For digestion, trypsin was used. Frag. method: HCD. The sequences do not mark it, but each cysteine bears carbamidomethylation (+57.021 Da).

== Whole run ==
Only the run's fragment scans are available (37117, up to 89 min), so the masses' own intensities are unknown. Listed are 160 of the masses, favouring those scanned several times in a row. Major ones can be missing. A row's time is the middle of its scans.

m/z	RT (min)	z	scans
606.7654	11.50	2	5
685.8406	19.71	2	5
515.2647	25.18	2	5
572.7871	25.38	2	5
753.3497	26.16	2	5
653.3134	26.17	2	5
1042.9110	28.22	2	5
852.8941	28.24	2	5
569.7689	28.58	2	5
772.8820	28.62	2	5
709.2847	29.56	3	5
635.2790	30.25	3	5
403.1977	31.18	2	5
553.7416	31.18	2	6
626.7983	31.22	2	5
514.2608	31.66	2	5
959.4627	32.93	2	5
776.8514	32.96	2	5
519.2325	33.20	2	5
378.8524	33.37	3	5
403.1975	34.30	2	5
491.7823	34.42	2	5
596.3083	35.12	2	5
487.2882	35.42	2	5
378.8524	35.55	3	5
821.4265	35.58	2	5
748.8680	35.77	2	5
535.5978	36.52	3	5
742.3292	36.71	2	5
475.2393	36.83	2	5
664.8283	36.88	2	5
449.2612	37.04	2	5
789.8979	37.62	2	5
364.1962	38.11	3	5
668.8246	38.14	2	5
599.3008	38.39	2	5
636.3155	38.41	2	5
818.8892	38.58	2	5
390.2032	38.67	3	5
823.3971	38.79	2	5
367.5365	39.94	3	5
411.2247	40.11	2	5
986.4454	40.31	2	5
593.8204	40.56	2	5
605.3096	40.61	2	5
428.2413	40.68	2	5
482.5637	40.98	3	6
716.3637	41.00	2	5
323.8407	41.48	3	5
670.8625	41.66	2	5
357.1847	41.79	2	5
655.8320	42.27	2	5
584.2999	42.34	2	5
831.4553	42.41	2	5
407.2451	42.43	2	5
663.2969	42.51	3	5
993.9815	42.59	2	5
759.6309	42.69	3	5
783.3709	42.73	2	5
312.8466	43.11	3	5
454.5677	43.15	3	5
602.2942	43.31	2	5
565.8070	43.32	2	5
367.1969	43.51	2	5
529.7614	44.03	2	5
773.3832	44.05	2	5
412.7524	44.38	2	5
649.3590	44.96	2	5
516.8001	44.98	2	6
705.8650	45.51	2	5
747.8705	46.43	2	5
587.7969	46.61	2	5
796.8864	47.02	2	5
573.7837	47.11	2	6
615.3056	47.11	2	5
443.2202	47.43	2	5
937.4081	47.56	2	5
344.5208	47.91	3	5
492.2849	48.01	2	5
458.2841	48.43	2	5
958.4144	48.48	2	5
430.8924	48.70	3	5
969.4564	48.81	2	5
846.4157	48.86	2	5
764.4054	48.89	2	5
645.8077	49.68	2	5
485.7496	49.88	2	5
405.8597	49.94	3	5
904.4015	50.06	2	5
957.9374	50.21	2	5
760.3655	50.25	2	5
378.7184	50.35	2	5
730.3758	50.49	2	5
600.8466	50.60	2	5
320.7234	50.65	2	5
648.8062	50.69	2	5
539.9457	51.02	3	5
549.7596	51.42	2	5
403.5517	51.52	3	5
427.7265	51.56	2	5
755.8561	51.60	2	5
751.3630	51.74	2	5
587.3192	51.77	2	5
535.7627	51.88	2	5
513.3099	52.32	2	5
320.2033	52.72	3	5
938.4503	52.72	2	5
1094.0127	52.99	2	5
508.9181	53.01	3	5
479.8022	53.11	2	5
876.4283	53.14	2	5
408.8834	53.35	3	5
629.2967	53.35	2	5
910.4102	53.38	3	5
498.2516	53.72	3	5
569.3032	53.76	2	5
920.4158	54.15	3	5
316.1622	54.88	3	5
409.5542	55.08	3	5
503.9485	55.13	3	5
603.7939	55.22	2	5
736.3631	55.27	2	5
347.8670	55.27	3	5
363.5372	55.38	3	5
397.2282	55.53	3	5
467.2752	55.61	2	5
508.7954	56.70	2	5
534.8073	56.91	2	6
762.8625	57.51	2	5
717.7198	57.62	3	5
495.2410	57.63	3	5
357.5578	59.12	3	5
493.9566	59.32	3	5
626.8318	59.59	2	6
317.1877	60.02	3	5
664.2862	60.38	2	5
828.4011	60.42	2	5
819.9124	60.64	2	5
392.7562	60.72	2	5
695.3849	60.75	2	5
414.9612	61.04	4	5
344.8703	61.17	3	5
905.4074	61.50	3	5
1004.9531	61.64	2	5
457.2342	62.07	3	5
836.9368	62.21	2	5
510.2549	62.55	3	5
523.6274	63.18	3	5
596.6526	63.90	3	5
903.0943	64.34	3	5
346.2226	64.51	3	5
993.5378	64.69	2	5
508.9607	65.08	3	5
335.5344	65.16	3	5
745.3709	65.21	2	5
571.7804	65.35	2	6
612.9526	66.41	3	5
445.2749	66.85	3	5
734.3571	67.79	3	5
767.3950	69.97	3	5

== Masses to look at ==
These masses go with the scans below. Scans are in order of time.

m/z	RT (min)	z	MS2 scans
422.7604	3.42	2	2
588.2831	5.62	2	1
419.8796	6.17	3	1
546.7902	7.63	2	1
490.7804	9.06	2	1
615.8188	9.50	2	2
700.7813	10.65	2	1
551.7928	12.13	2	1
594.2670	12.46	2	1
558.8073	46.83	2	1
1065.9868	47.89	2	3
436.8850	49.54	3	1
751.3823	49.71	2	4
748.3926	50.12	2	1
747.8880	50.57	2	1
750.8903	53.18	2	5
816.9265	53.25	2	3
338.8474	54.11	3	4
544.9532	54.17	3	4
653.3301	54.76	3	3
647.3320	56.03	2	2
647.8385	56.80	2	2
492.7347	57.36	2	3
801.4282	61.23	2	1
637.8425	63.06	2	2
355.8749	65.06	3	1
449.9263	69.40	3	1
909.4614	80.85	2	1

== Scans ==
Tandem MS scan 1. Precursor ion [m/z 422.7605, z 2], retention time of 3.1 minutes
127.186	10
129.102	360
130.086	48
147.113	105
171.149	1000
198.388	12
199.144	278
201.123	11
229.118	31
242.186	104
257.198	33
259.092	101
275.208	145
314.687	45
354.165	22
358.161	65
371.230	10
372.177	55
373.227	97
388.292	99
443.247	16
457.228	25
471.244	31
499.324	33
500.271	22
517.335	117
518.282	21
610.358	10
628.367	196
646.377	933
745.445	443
Ranking: {"VVEEIKK": "99%"}
Fragment matches:
ion	m/z
y1-18	129.102
y1-17	130.086
y1	147.113
a2	171.149
b2	199.144
internal VE-28	201.123
internal VE	229.118
internal IK	242.186
y2-18	257.198
internal EE	259.092
y2	275.208
y5-18^2	314.687
internal EEI-18	354.165
internal VEE	358.161
internal EIK	371.230
internal EEI	372.177
y6^2	373.227
y3	388.292
b4	457.228
internal VEEI	471.244
y4-18	499.324
internal EEIK	500.271
y4	517.335
y5-18	628.367
y5	646.377
y6	745.445

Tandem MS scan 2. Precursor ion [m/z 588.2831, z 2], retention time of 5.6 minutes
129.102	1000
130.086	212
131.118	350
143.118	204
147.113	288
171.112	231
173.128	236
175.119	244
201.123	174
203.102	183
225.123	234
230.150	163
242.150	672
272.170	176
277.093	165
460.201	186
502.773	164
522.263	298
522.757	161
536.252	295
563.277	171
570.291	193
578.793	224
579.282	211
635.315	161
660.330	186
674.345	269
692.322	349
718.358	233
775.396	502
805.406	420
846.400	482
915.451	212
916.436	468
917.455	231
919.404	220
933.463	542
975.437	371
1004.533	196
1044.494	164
Ranking: {"VTEGEEVQER": "85%", "something else": "15%"}
Fragment matches:
ion	m/z
a2	173.128
y1	175.119
b2	201.123
y5	660.330
y7	846.400
y8	975.437
Likely interfering peptide: IQQLENSQSK, 2+, precursor 587.81. Ions: y1 147.113, b2 242.150, y5 563.277, y6 692.322, y7 805.406, y8 933.463

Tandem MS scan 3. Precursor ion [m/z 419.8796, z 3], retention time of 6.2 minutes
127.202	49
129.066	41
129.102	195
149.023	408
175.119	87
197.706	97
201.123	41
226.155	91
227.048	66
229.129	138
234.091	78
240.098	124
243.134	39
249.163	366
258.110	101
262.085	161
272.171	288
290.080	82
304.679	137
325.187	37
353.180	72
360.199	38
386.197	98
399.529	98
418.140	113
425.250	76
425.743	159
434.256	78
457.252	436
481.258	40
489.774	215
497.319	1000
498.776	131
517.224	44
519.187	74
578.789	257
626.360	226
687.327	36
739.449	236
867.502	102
Ranking: {"TCEQLEPKPR": "99%"}
Fragment matches:
ion	m/z
y1	175.119
internal PK	226.155
a2	234.091
internal EQ-18	240.098
internal LE	243.134
y4^2	249.163
internal EQ	258.110
b2	262.085
y2	272.171
internal CE	290.080
y5-18^2	304.679
y9^3	386.197
internal CEQ	418.140
y7-18^2	425.250
y7-17^2	425.743
y7^2	434.256
y8-18^2	489.774
y4	497.319
y8^2	498.776
b4	519.187
y9^2	578.789
y5	626.360
y6	739.449
y7	867.502

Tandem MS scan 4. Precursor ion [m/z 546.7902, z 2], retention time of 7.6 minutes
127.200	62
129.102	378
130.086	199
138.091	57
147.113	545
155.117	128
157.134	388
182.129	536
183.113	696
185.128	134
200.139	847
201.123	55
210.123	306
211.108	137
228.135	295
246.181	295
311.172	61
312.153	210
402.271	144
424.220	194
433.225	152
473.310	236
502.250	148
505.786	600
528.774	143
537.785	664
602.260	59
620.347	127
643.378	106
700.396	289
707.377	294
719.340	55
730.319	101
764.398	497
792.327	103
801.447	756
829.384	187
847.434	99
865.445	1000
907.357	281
Ranking: {"QVTGSM[Oxidation]AGVVK": "99%"}
Fragment matches:
ion	m/z
y1-18	129.102
y1-17	130.086
y1	147.113
internal VT-18	183.113
a2	200.139
internal VT	201.123
b2-18	210.123
b2-17	211.108
b2	228.135
y2	246.181
b3-18	311.172
b3-17	312.153
y4	402.271
y9-18^2	424.220
y9^2	433.225
y5	473.310
parent-18^2	537.785
b6-18	602.260
y6	620.347
y7-64	643.378
y8-64	700.396
y7	707.377
b8-18	730.319
y8	764.398
y9-64	801.447
b9-18	829.384
y9-18	847.434
y9	865.445

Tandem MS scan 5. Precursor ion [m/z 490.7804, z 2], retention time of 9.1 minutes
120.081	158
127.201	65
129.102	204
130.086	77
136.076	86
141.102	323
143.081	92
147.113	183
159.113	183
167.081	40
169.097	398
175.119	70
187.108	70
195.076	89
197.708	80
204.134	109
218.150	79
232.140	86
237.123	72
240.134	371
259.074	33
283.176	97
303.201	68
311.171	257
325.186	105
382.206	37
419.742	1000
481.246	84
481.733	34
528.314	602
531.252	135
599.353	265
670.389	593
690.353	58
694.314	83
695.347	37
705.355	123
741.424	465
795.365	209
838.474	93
Ranking: {"AAPAAAPGAVGK": "99%"}
Fragment matches:
ion	m/z
y1-18	129.102
y1-17	130.086
internal AP-28	141.102
b2	143.081
y1	147.113
internal AP	169.097
y2-17	187.108
y2	204.134
b3	240.134
a4	283.176
y3	303.201
b4	311.171
internal PGAV	325.186
b5	382.206
y10^2	419.742
y6	528.314
y7	599.353
y8	670.389
y9	741.424
y10	838.474

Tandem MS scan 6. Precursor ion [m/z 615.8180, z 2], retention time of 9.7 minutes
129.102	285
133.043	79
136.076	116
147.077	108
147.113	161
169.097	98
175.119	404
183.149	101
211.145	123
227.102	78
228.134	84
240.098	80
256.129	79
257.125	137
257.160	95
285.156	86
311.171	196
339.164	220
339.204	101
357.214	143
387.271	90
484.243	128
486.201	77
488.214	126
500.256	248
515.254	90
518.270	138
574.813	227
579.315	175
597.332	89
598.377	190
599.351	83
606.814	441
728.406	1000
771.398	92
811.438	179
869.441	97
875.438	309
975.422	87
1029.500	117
Ranking: {"QGAVM[Oxidation]PIQQSR": "99%"}
Fragment matches:
ion	m/z
y1	175.119
internal PI-28	183.149
internal PI	211.145
internal GAV	228.134
b3-17	240.098
b3	257.125
b4-17	339.164
internal PIQ	339.204
b5-17	486.201
y4-18	500.256
y4	518.270
parent-18^2	606.814
y6	728.406
y7-64	811.438
y7	875.438

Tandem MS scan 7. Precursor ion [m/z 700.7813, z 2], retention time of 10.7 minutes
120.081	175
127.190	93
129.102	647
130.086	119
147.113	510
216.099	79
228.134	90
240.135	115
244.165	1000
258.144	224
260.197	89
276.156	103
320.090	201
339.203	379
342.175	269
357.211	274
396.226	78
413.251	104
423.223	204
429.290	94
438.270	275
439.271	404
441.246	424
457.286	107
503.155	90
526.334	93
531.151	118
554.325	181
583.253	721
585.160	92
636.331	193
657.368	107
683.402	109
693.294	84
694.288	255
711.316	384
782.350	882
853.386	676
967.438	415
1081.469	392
Ranking: {"GDM[Oxidation]NNAAQCFEK": "99%"}
Fragment matches:
ion	m/z
F immonium	120.081
y1-18	129.102
y1-17	130.086
y1	147.113
y2-18	258.144
y2	276.156
b3	320.090
y3	423.223
b5-17	531.151
y4	583.253
y5-18	693.294
y5-17	694.288
y5	711.316
y6	782.350
y7	853.386
y8	967.438
y9	1081.469

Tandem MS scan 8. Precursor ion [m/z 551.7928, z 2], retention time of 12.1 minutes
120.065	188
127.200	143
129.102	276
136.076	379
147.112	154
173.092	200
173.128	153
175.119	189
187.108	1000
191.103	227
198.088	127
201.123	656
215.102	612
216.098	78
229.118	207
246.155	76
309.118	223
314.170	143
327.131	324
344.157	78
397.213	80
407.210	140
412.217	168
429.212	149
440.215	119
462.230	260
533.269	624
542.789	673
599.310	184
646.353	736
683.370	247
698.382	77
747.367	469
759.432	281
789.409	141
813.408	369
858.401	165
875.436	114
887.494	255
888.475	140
Ranking: {"QSQILASEAR": "90%"}
Fragment matches:
ion	m/z
y1	175.119
b2-18	198.088
b2	216.098
y2	246.155
b3-17	327.131
b3	344.157
b4-17	440.215
y4	462.230
y5	533.269
parent-18^2	542.789
y6	646.353
y7	759.432
y8	887.494

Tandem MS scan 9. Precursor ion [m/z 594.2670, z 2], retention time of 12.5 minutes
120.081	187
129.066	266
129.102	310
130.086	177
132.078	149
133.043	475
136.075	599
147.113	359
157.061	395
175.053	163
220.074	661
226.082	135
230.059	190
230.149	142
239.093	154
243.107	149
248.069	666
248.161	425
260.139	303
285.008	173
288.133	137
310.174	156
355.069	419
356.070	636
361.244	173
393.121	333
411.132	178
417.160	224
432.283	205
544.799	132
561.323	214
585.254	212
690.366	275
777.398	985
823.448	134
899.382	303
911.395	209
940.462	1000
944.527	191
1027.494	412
Ranking: {"CSYSEEAITK": "99%"}
Fragment matches:
ion	m/z
y1-18	129.102
y1-17	130.086
a1	133.043
Y immonium	136.075
y1	147.113
a2	220.074
b2-18	230.059
y2-18	230.149
b2	248.069
y2	248.161
y3	361.244
b3-18	393.121
b3	411.132
internal SEEA	417.160
y4	432.283
y5	561.323
parent-18^2	585.254
y6	690.366
y7	777.398
y8	940.462
y9	1027.494

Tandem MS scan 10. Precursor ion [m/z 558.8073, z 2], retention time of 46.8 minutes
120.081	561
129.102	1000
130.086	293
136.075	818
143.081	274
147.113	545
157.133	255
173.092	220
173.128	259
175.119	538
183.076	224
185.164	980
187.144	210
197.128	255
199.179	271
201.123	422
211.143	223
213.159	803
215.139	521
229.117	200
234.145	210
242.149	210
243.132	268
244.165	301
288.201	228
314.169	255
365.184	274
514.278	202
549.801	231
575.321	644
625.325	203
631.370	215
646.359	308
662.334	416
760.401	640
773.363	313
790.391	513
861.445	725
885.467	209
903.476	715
Ranking: {"AALTNAPIMSK": "99%"}
Fragment matches:
ion	m/z
y1-18	129.102
y1-17	130.086
b2	143.081
y1	147.113
y2	234.145
y3	365.184
y10-18^2	514.278
parent-18^2	549.801
y5	575.321
y6	646.359
y7	760.401
y8	861.445

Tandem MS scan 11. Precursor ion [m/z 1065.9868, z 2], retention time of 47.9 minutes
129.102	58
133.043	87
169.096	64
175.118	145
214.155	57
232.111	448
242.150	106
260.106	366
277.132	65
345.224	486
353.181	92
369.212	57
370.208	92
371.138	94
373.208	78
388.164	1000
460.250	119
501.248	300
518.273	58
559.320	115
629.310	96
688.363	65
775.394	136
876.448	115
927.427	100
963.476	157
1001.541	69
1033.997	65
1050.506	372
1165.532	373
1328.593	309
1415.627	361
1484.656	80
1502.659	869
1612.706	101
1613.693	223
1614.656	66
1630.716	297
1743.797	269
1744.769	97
Ranking: {"CVQLQSSYDSSVSEVDGLR selected as M+2": "50%", "CVQLQ[Deamidated]SSYDSSVSEVDGLR selected as M+1": "40%"}
Fragment matches for the leading candidate:
ion	m/z
a1	133.043
y1	175.118
internal QL-28	214.155
a2	232.111
internal QL	242.150
b2	260.106
y3	345.224
internal QLQ	370.208
b3-17	371.138
b3	388.164
y4	460.250
b4	501.248
y5	559.320
b5	629.310
y6	688.363
y7	775.394

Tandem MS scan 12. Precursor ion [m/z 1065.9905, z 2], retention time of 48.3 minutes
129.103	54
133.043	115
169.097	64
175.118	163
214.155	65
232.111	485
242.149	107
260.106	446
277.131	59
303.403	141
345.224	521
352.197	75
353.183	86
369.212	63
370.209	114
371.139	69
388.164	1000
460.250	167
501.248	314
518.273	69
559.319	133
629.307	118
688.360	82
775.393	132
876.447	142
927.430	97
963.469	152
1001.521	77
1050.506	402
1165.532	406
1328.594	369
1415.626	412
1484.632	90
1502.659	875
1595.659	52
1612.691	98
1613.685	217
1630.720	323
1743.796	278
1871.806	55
Ranking: {"CVQLQSSYDSSVSEVDGLR selected as M+2": "65%", "CVQLQ[Deamidated]SSYDSSVSEVDGLR selected as M+1": "25%"}
Fragment matches for the leading candidate:
ion	m/z
a1	133.043
y1	175.118
internal QL-28	214.155
a2	232.111
internal QL	242.149
b2	260.106
y3	345.224
internal QLQ	370.209
b3-17	371.139
b3	388.164
y4	460.250
b4	501.248
y5	559.319
b5	629.307
y6	688.360
y7	775.393

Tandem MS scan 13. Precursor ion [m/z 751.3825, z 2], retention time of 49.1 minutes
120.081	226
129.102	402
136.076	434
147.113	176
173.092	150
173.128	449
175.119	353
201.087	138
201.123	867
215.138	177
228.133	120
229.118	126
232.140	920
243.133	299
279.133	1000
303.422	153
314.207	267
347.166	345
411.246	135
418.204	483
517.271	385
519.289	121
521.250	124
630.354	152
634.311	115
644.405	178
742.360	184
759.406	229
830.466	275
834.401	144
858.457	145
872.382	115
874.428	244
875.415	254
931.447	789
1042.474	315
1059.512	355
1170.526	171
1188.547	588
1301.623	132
Ranking: {"SLIEQGDEIVAN[Deamidated]GR": "99%"}
Fragment matches:
ion	m/z
a2	173.128
y1	175.119
b2	201.123
internal IE-28	215.138
y2	232.140
internal IE	243.133
b3	314.207
y3	347.166
y4	418.204
y5	517.271
y10-18^2	521.250
y6	630.354
y8	874.428
y9	931.447
y10-17	1042.474
y10	1059.512
y11-18	1170.526
y11	1188.547
y12	1301.623

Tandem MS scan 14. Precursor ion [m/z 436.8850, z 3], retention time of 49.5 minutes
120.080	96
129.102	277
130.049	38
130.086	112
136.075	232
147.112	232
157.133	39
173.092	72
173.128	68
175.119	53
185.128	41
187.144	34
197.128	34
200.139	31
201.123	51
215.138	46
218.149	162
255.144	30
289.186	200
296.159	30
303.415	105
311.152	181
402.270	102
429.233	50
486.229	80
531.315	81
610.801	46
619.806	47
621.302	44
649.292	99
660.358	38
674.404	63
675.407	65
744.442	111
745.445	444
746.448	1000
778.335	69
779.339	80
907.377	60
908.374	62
Ranking: {"AEREYEEIAAK": "99%"}
Fragment matches:
ion	m/z
y1-18	129.102
y1-17	130.086
Y immonium	136.075
y1	147.112
a2	173.092
y2-18	200.139
y2-17	201.123
y2	218.149
y3	289.186
y4	402.270
b4	486.229
y5	531.315
a5	621.302
b5	649.292
y6	660.358
b6	778.335
b7	907.377
b7 M+1	908.374

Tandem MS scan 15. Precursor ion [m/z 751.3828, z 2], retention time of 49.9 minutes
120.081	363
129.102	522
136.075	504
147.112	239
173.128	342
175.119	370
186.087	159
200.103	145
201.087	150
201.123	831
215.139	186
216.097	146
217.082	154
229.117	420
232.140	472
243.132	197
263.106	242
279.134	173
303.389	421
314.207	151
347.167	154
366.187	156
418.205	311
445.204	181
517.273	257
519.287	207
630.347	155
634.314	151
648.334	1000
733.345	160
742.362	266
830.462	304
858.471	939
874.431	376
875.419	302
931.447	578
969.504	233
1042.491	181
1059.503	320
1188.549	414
The same precursor as scan 13. Shared peaks include scan 13's y2, y3, y4, y5, y8, y9, y10 and y11.
Ranking: {"SLIEQGDEIVAN[Deamidated]GR": "99%"}
Fragment matches:
ion	m/z
a2	173.128
y1	175.119
internal QG	186.087
b2	201.123
internal IE-28	215.139
y2	232.140
internal IE	243.132
b3	314.207
y3	347.167
y4	418.205
y5	517.273
y8	874.431
y9	931.447
y10	1059.503
y11	1188.549

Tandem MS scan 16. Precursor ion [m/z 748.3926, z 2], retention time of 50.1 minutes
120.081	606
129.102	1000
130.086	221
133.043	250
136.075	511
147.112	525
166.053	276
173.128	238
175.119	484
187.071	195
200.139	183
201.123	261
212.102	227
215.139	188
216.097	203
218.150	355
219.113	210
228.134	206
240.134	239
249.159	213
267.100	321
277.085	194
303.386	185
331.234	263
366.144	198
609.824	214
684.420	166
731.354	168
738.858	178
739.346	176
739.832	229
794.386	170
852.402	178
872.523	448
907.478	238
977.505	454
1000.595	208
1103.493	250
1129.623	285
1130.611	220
Ranking: {"FAM[Oxidation]EQSVQQVLAK selected as M+1": "99%"}
Fragment matches:
ion	m/z
F immonium	120.081
y1-18	129.102
y1-17	130.086
y1	147.112
y2-18	200.139
y2-17	201.123
y2	218.150
b2	219.113
y3	331.234
b3	366.144
y8	872.523
y10	1129.623

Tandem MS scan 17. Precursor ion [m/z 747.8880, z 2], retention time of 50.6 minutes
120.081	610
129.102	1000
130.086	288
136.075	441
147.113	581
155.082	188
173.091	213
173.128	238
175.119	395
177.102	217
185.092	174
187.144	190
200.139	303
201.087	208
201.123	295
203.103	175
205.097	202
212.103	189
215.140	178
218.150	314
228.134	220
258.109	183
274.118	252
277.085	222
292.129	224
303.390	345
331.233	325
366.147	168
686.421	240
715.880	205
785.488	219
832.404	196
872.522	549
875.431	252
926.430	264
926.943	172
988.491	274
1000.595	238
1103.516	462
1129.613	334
Ranking: {"FAM[Oxidation]EQSVQQVLAK": "99%"}
Fragment matches:
ion	m/z
F immonium	120.081
y1-18	129.102
y1-17	130.086
y1	147.113
y2-18	200.139
y2-17	201.123
y2	218.150
y3	331.233
b3	366.147
y6	686.421
parent-64^2	715.880
y7	785.488
y8	872.522
y10	1129.613
Likely interfering peptide: GFSVDGVENEDVVK, 2+, precursor 747.37. Ions: b2 205.097, b3 292.129, y7 832.404, y9 988.491, y10 1103.516

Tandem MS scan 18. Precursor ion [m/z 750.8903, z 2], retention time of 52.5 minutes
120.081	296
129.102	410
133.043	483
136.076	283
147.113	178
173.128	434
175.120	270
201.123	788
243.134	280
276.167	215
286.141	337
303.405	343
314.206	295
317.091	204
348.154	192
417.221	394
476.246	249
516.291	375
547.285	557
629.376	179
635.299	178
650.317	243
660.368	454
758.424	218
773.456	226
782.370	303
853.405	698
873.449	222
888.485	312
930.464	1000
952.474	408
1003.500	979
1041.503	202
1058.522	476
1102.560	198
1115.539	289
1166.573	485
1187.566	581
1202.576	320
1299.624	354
Against scan 13, the neutral mass is about 0.98 Da lighter. The peaks in common include scan 13's b2, b3 and y1. Shifted by that mass: scan 13's y4 to 417.221, y5 to 516.291, y6 to 629.376, y8 to 873.449, y9 to 930.464.
Ranking: {"SLIEQGDEIVANGR": "99%"}
Fragment matches:
ion	m/z
a2	173.128
y1	175.120
b2	201.123
b3	314.206
y4	417.221
y5	516.291
y6	629.376
y7	758.424
y8	873.449
y9	930.464
y10-17	1041.503
y10	1058.522
y11	1187.566

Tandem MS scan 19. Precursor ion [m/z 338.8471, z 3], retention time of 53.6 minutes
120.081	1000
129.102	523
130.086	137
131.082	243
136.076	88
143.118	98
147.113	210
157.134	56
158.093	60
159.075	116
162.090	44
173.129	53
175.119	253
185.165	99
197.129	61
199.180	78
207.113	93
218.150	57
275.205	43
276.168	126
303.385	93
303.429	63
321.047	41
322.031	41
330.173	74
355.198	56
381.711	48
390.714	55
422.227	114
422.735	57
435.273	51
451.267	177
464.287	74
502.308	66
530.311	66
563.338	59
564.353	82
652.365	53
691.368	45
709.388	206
Ranking: {"FSAGTEFKK": "99%"}
Fragment matches:
ion	m/z
F immonium	120.081
y1-18	129.102
y1-17	130.086
internal SA-28	131.082
y1	147.113
internal SA	159.075
a2	207.113
y2	275.205
y4^2	276.168
y6^2	355.198
y7-18^2	381.711
y7^2	390.714
y5	652.365
y6-18	691.368
y6	709.388

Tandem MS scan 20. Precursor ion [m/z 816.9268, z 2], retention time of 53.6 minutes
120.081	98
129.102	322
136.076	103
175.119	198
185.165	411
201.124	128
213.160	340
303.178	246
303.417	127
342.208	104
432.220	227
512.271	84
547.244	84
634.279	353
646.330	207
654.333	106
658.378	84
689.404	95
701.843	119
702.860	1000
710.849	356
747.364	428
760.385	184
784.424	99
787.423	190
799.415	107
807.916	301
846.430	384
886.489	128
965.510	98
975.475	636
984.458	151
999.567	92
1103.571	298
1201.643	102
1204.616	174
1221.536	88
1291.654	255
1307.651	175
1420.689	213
Ranking: {"LVESTKEVLSDEQR": "99%"}
Fragment matches:
ion	m/z
y1	175.119
a2	185.165
internal LS	201.124
b2	213.160
y2	303.178
y3	432.220
b5-18	512.271
y4	547.244
y5	634.279
y11^2	646.330
b6	658.378
y12-18^2	701.843
y12^2	710.849
y6	747.364
y13^2	760.385
b7	787.423
parent-18^2	807.916
y7	846.430
b8	886.489
y8	975.475
b9	999.567
y9	1103.571
y10	1204.616
y11	1291.654
y12	1420.689

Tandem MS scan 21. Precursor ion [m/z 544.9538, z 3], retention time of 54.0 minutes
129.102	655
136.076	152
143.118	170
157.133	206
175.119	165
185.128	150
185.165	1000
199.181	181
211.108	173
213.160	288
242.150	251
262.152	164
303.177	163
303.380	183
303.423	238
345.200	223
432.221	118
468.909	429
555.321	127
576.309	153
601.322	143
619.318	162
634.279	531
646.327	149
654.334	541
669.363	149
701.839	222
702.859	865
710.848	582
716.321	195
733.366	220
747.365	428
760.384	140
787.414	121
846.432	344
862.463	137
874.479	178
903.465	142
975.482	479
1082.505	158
The same neutral mass as scan 20, in a different charge state and at about the same time. Shared peaks include scan 20's y3, y5, y6, y7, y8, y11^2, y12^2 and y13^2.
Ranking: {"LVESTKEVLSDEQR": "99%"}
Fragment matches:
ion	m/z
y1	175.119
a2	185.165
b2	213.160
y2	303.177
y3	432.221
b11^2	601.322
y5	634.279
y11^2	646.327
y12-18^2	701.839
y12^2	710.848
y6	747.365
y13^2	760.384
b7	787.414
y7	846.432
y8	975.482

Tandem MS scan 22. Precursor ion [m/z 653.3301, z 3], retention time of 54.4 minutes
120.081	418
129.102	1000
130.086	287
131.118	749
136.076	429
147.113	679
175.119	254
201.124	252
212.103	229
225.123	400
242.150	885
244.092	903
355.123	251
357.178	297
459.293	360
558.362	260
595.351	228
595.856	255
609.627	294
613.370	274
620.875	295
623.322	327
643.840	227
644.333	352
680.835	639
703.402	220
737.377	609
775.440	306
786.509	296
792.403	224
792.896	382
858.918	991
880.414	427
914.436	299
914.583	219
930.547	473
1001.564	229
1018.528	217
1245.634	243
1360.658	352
Ranking: {"LQDQLDDEEDAKVALQK": "99%"}
Fragment matches:
ion	m/z
y1-18	129.102
y1-17	130.086
y1	147.113
b2-17	225.123
b2	242.150
internal QD	244.092
b3	357.178
y4	459.293
y5	558.362
y11^2	623.322
y12^2	680.835
y13^2	737.377
y14-18^2	792.403
y14-17^2	792.896
y15^2	858.918
y16-17^2	914.436
y9	1001.564
y11	1245.634
y12	1360.658

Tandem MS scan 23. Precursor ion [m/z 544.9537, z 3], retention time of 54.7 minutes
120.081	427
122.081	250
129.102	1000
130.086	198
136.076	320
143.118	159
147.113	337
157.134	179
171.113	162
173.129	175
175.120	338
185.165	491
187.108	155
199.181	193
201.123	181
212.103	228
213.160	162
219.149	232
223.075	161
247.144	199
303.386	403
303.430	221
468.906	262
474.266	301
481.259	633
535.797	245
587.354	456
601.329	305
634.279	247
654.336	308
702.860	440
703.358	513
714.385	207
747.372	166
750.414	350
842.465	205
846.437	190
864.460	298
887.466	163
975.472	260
Same neutral mass as scan 20, at another charge. Recurring here: scan 20's b2, y1, y5, y6, y7 and y8.
Ranking: {"LVESTKEVLSDEQR": "99%"}
Fragment matches:
ion	m/z
y1	175.120
a2	185.165
b2	213.160
b11^2	601.329
y5	634.279
y6	747.372
y7	846.437
y8	975.472

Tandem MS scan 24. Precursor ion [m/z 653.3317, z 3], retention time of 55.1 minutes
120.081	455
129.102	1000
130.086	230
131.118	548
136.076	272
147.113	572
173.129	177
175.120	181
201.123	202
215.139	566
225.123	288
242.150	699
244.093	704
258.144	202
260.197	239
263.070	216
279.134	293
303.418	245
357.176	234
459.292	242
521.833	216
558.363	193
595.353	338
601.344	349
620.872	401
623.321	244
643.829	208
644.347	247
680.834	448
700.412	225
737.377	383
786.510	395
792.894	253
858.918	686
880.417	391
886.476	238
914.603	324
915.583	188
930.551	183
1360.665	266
Same precursor as scan 22. The peaks in common include scan 22's y1, y4, y5, y11^2, y12, y12^2, y13^2 and y15^2.
Ranking: {"LQDQLDDEEDAKVALQK": "99%"}
Fragment matches:
ion	m/z
y1-18	129.102
y1-17	130.086
y1	147.113
b2-17	225.123
b2	242.150
y2-17	258.144
b3	357.176
y4	459.292
y5	558.363
y11^2	623.321
y12^2	680.834
y13^2	737.377
y14-17^2	792.894
y15^2	858.918
y12	1360.665

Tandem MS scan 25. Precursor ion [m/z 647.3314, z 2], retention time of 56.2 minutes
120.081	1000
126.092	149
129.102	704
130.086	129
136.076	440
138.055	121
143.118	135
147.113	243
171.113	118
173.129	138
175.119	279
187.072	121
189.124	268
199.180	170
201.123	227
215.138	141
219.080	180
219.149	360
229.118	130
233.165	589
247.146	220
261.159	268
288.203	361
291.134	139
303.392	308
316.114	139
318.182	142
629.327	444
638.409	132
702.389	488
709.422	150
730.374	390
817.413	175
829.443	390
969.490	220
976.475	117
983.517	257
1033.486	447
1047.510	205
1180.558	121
Ranking: {"FVAM[Oxidation]VTPEDLR": "99%"}
Fragment matches:
ion	m/z
F immonium	120.081
y1	175.119
a2	219.149
b2	247.146
y2	288.203
b3	318.182
y5	629.327
y6	730.374
y7	829.443
y8	976.475
y9-64	983.517
y9	1047.510

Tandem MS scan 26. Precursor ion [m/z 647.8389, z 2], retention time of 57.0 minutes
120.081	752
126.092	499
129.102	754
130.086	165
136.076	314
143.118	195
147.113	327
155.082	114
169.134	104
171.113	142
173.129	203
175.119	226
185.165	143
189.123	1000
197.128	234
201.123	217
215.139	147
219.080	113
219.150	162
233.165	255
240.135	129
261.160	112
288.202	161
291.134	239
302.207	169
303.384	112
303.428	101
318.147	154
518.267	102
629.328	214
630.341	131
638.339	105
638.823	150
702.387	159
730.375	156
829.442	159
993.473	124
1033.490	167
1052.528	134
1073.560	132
Ranking: {"FVAM[Oxidation]VTPEDLR selected as M+1": "70%", "something else": "30%"}
Fragment matches:
ion	m/z
F immonium	120.081
y1	175.119
a2	219.150
y2	288.202
internal VAM[Oxidation]	318.147
y5	629.328
parent-17^2	638.823
y6	730.375
y7	829.442

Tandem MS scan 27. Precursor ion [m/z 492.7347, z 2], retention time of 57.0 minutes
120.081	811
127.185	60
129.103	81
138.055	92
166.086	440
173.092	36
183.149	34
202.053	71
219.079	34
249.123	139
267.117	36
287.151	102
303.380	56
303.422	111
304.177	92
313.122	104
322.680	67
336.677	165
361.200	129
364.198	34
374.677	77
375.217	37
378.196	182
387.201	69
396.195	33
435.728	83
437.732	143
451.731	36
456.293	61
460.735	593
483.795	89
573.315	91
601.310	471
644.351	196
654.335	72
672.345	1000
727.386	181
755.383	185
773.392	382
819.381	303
Ranking: {"FRAPEAM[Oxidation]F": "99%"}
Fragment matches:
ion	m/z
F immonium	120.081
y1	166.086
internal AM[Oxidation]	219.079
y2-64	249.123
b2-17	287.151
b2	304.177
y2	313.122
b6^2	336.677
b3	375.217
parent-64^2	460.735
a5	573.315
b5	601.310
a6	644.351
b6-18	654.335
b6	672.345
b7-64	755.383
y7-64	773.392
b7	819.381

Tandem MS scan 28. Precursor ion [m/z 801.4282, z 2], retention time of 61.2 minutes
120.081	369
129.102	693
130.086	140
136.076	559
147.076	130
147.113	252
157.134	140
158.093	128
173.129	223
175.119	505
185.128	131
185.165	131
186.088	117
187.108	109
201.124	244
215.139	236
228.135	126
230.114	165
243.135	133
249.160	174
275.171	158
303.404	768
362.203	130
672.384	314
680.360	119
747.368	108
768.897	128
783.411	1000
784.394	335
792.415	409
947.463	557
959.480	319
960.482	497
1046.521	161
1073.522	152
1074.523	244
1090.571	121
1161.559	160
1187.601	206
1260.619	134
Ranking: {"ELSGKDINEVIEAGK": "60%", "something else": "40%"}
Fragment matches:
ion	m/z
y1-18	129.102
y1-17	130.086
y1	147.113
y2-17	187.108
a2	215.139
b2	243.135
y3	275.171
y13^2	680.360
parent-18^2	792.415

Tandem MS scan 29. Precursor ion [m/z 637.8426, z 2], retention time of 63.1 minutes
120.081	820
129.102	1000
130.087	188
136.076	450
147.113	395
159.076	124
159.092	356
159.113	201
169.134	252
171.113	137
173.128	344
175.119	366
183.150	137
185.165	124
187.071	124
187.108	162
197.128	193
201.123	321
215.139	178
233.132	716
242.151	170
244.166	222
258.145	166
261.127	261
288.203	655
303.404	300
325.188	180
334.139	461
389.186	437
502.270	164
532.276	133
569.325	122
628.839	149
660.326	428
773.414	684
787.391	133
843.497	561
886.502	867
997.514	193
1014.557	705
Ranking: {"M[Oxidation]LQLLQEDLR": "99%"}
Fragment matches:
ion	m/z
y1	175.119
b2-64	197.128
a2	233.132
internal LQ	242.151
b2	261.127
y2	288.203
b3-64	325.188
b3	389.186
b4	502.270
y4	532.276
parent-18^2	628.839
y5	660.326
y6	773.414
y7	886.502
y8	1014.557

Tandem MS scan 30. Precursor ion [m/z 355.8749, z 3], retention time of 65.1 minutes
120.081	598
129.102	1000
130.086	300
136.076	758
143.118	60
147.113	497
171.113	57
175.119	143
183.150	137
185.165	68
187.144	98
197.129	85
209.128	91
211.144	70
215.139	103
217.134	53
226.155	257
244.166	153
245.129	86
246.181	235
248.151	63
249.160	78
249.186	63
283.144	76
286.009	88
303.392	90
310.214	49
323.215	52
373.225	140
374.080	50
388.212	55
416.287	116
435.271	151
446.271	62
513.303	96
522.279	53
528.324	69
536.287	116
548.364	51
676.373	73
Ranking: {"KPFYNGLVK": "99%"}
Fragment matches:
ion	m/z
F immonium	120.081
y1-18	129.102
y1-17	130.086
Y immonium	136.076
internal GL-28	143.118
y1	147.113
internal GL	171.113
b2-17	209.128
internal PF-28	217.134
b2	226.155
internal PF	245.129
y2	246.181
b3	373.225
y4	416.287
y5-17	513.303
b4	536.287
y6-17	676.373

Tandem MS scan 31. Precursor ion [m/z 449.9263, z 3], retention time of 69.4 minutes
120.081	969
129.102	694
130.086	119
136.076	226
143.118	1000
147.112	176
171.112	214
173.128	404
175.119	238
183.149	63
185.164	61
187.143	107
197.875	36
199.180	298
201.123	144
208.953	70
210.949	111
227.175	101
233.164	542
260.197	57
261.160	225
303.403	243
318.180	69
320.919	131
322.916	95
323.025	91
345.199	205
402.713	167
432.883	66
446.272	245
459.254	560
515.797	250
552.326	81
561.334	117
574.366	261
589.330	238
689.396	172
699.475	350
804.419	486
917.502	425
Ranking: {"GLFIIDDKGTLR": "99%"}
Fragment matches:
ion	m/z
F immonium	120.081
a2	143.118
b2	171.112
y1	175.119
internal II-28	199.180
internal II	227.175
internal LF-28	233.164
internal LF	261.160
b3	318.180
y6^2	345.199
y7^2	402.713
y4	446.272
y8^2	459.254
y9^2	515.797
y5	574.366
y10^2	589.330
y6	689.396
y7	804.419
y8	917.502

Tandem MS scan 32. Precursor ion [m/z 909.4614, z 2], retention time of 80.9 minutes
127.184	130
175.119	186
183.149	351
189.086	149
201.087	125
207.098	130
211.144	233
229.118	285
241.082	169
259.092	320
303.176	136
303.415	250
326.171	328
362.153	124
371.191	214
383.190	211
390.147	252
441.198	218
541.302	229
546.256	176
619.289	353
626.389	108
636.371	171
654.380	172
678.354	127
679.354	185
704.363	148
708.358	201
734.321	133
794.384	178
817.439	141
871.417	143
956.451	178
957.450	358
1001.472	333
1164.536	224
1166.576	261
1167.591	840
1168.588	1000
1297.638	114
Ranking: {"GIAELGIYPAVDPLDSTS": "90%"}
Fragment matches:
ion	m/z
y2-18	189.086
y2	207.098
internal DPL	326.171
b4	371.191
internal PAVD	383.190
internal DPLD	441.198
b6	541.302
y6	619.289
a7	626.389
b7-18	636.371
b7	654.380
y7	734.321
b8	817.439
y10	1001.472
y11	1164.536

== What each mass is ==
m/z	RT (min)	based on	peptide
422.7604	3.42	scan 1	VVEEIKK
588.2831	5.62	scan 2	VTEGEEVQER
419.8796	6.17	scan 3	TCEQLEPKPR
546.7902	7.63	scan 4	QVTGSM[Oxidation]AGVVK
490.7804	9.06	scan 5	AAPAAAPGAVGK
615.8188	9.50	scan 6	QGAVM[Oxidation]PIQQSR
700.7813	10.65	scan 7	GDM[Oxidation]NNAAQCFEK
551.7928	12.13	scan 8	QSQILASEAR
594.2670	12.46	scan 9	CSYSEEAITK
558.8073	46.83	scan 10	AALTNAPIMSK
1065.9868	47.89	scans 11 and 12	CVQLQSSYDSSVSEVDGLR selected as M+2 (uncertain)
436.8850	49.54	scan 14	AEREYEEIAAK
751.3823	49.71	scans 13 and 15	SLIEQGDEIVAN[Deamidated]GR
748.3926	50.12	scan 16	FAM[Oxidation]EQSVQQVLAK selected as M+1
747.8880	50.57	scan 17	FAM[Oxidation]EQSVQQVLAK
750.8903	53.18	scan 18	SLIEQGDEIVANGR
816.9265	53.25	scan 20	LVESTKEVLSDEQR
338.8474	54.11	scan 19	FSAGTEFKK
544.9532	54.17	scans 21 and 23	LVESTKEVLSDEQR
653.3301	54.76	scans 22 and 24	LQDQLDDEEDAKVALQK
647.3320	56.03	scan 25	FVAM[Oxidation]VTPEDLR
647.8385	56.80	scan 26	FVAM[Oxidation]VTPEDLR selected as M+1 (uncertain)
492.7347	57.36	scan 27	FRAPEAM[Oxidation]F
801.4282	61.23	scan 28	ELSGKDINEVIEAGK (uncertain)
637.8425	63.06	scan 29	M[Oxidation]LQLLQEDLR
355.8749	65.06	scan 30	KPFYNGLVK
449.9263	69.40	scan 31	GLFIIDDKGTLR
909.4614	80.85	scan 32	GIAELGIYPAVDPLDSTS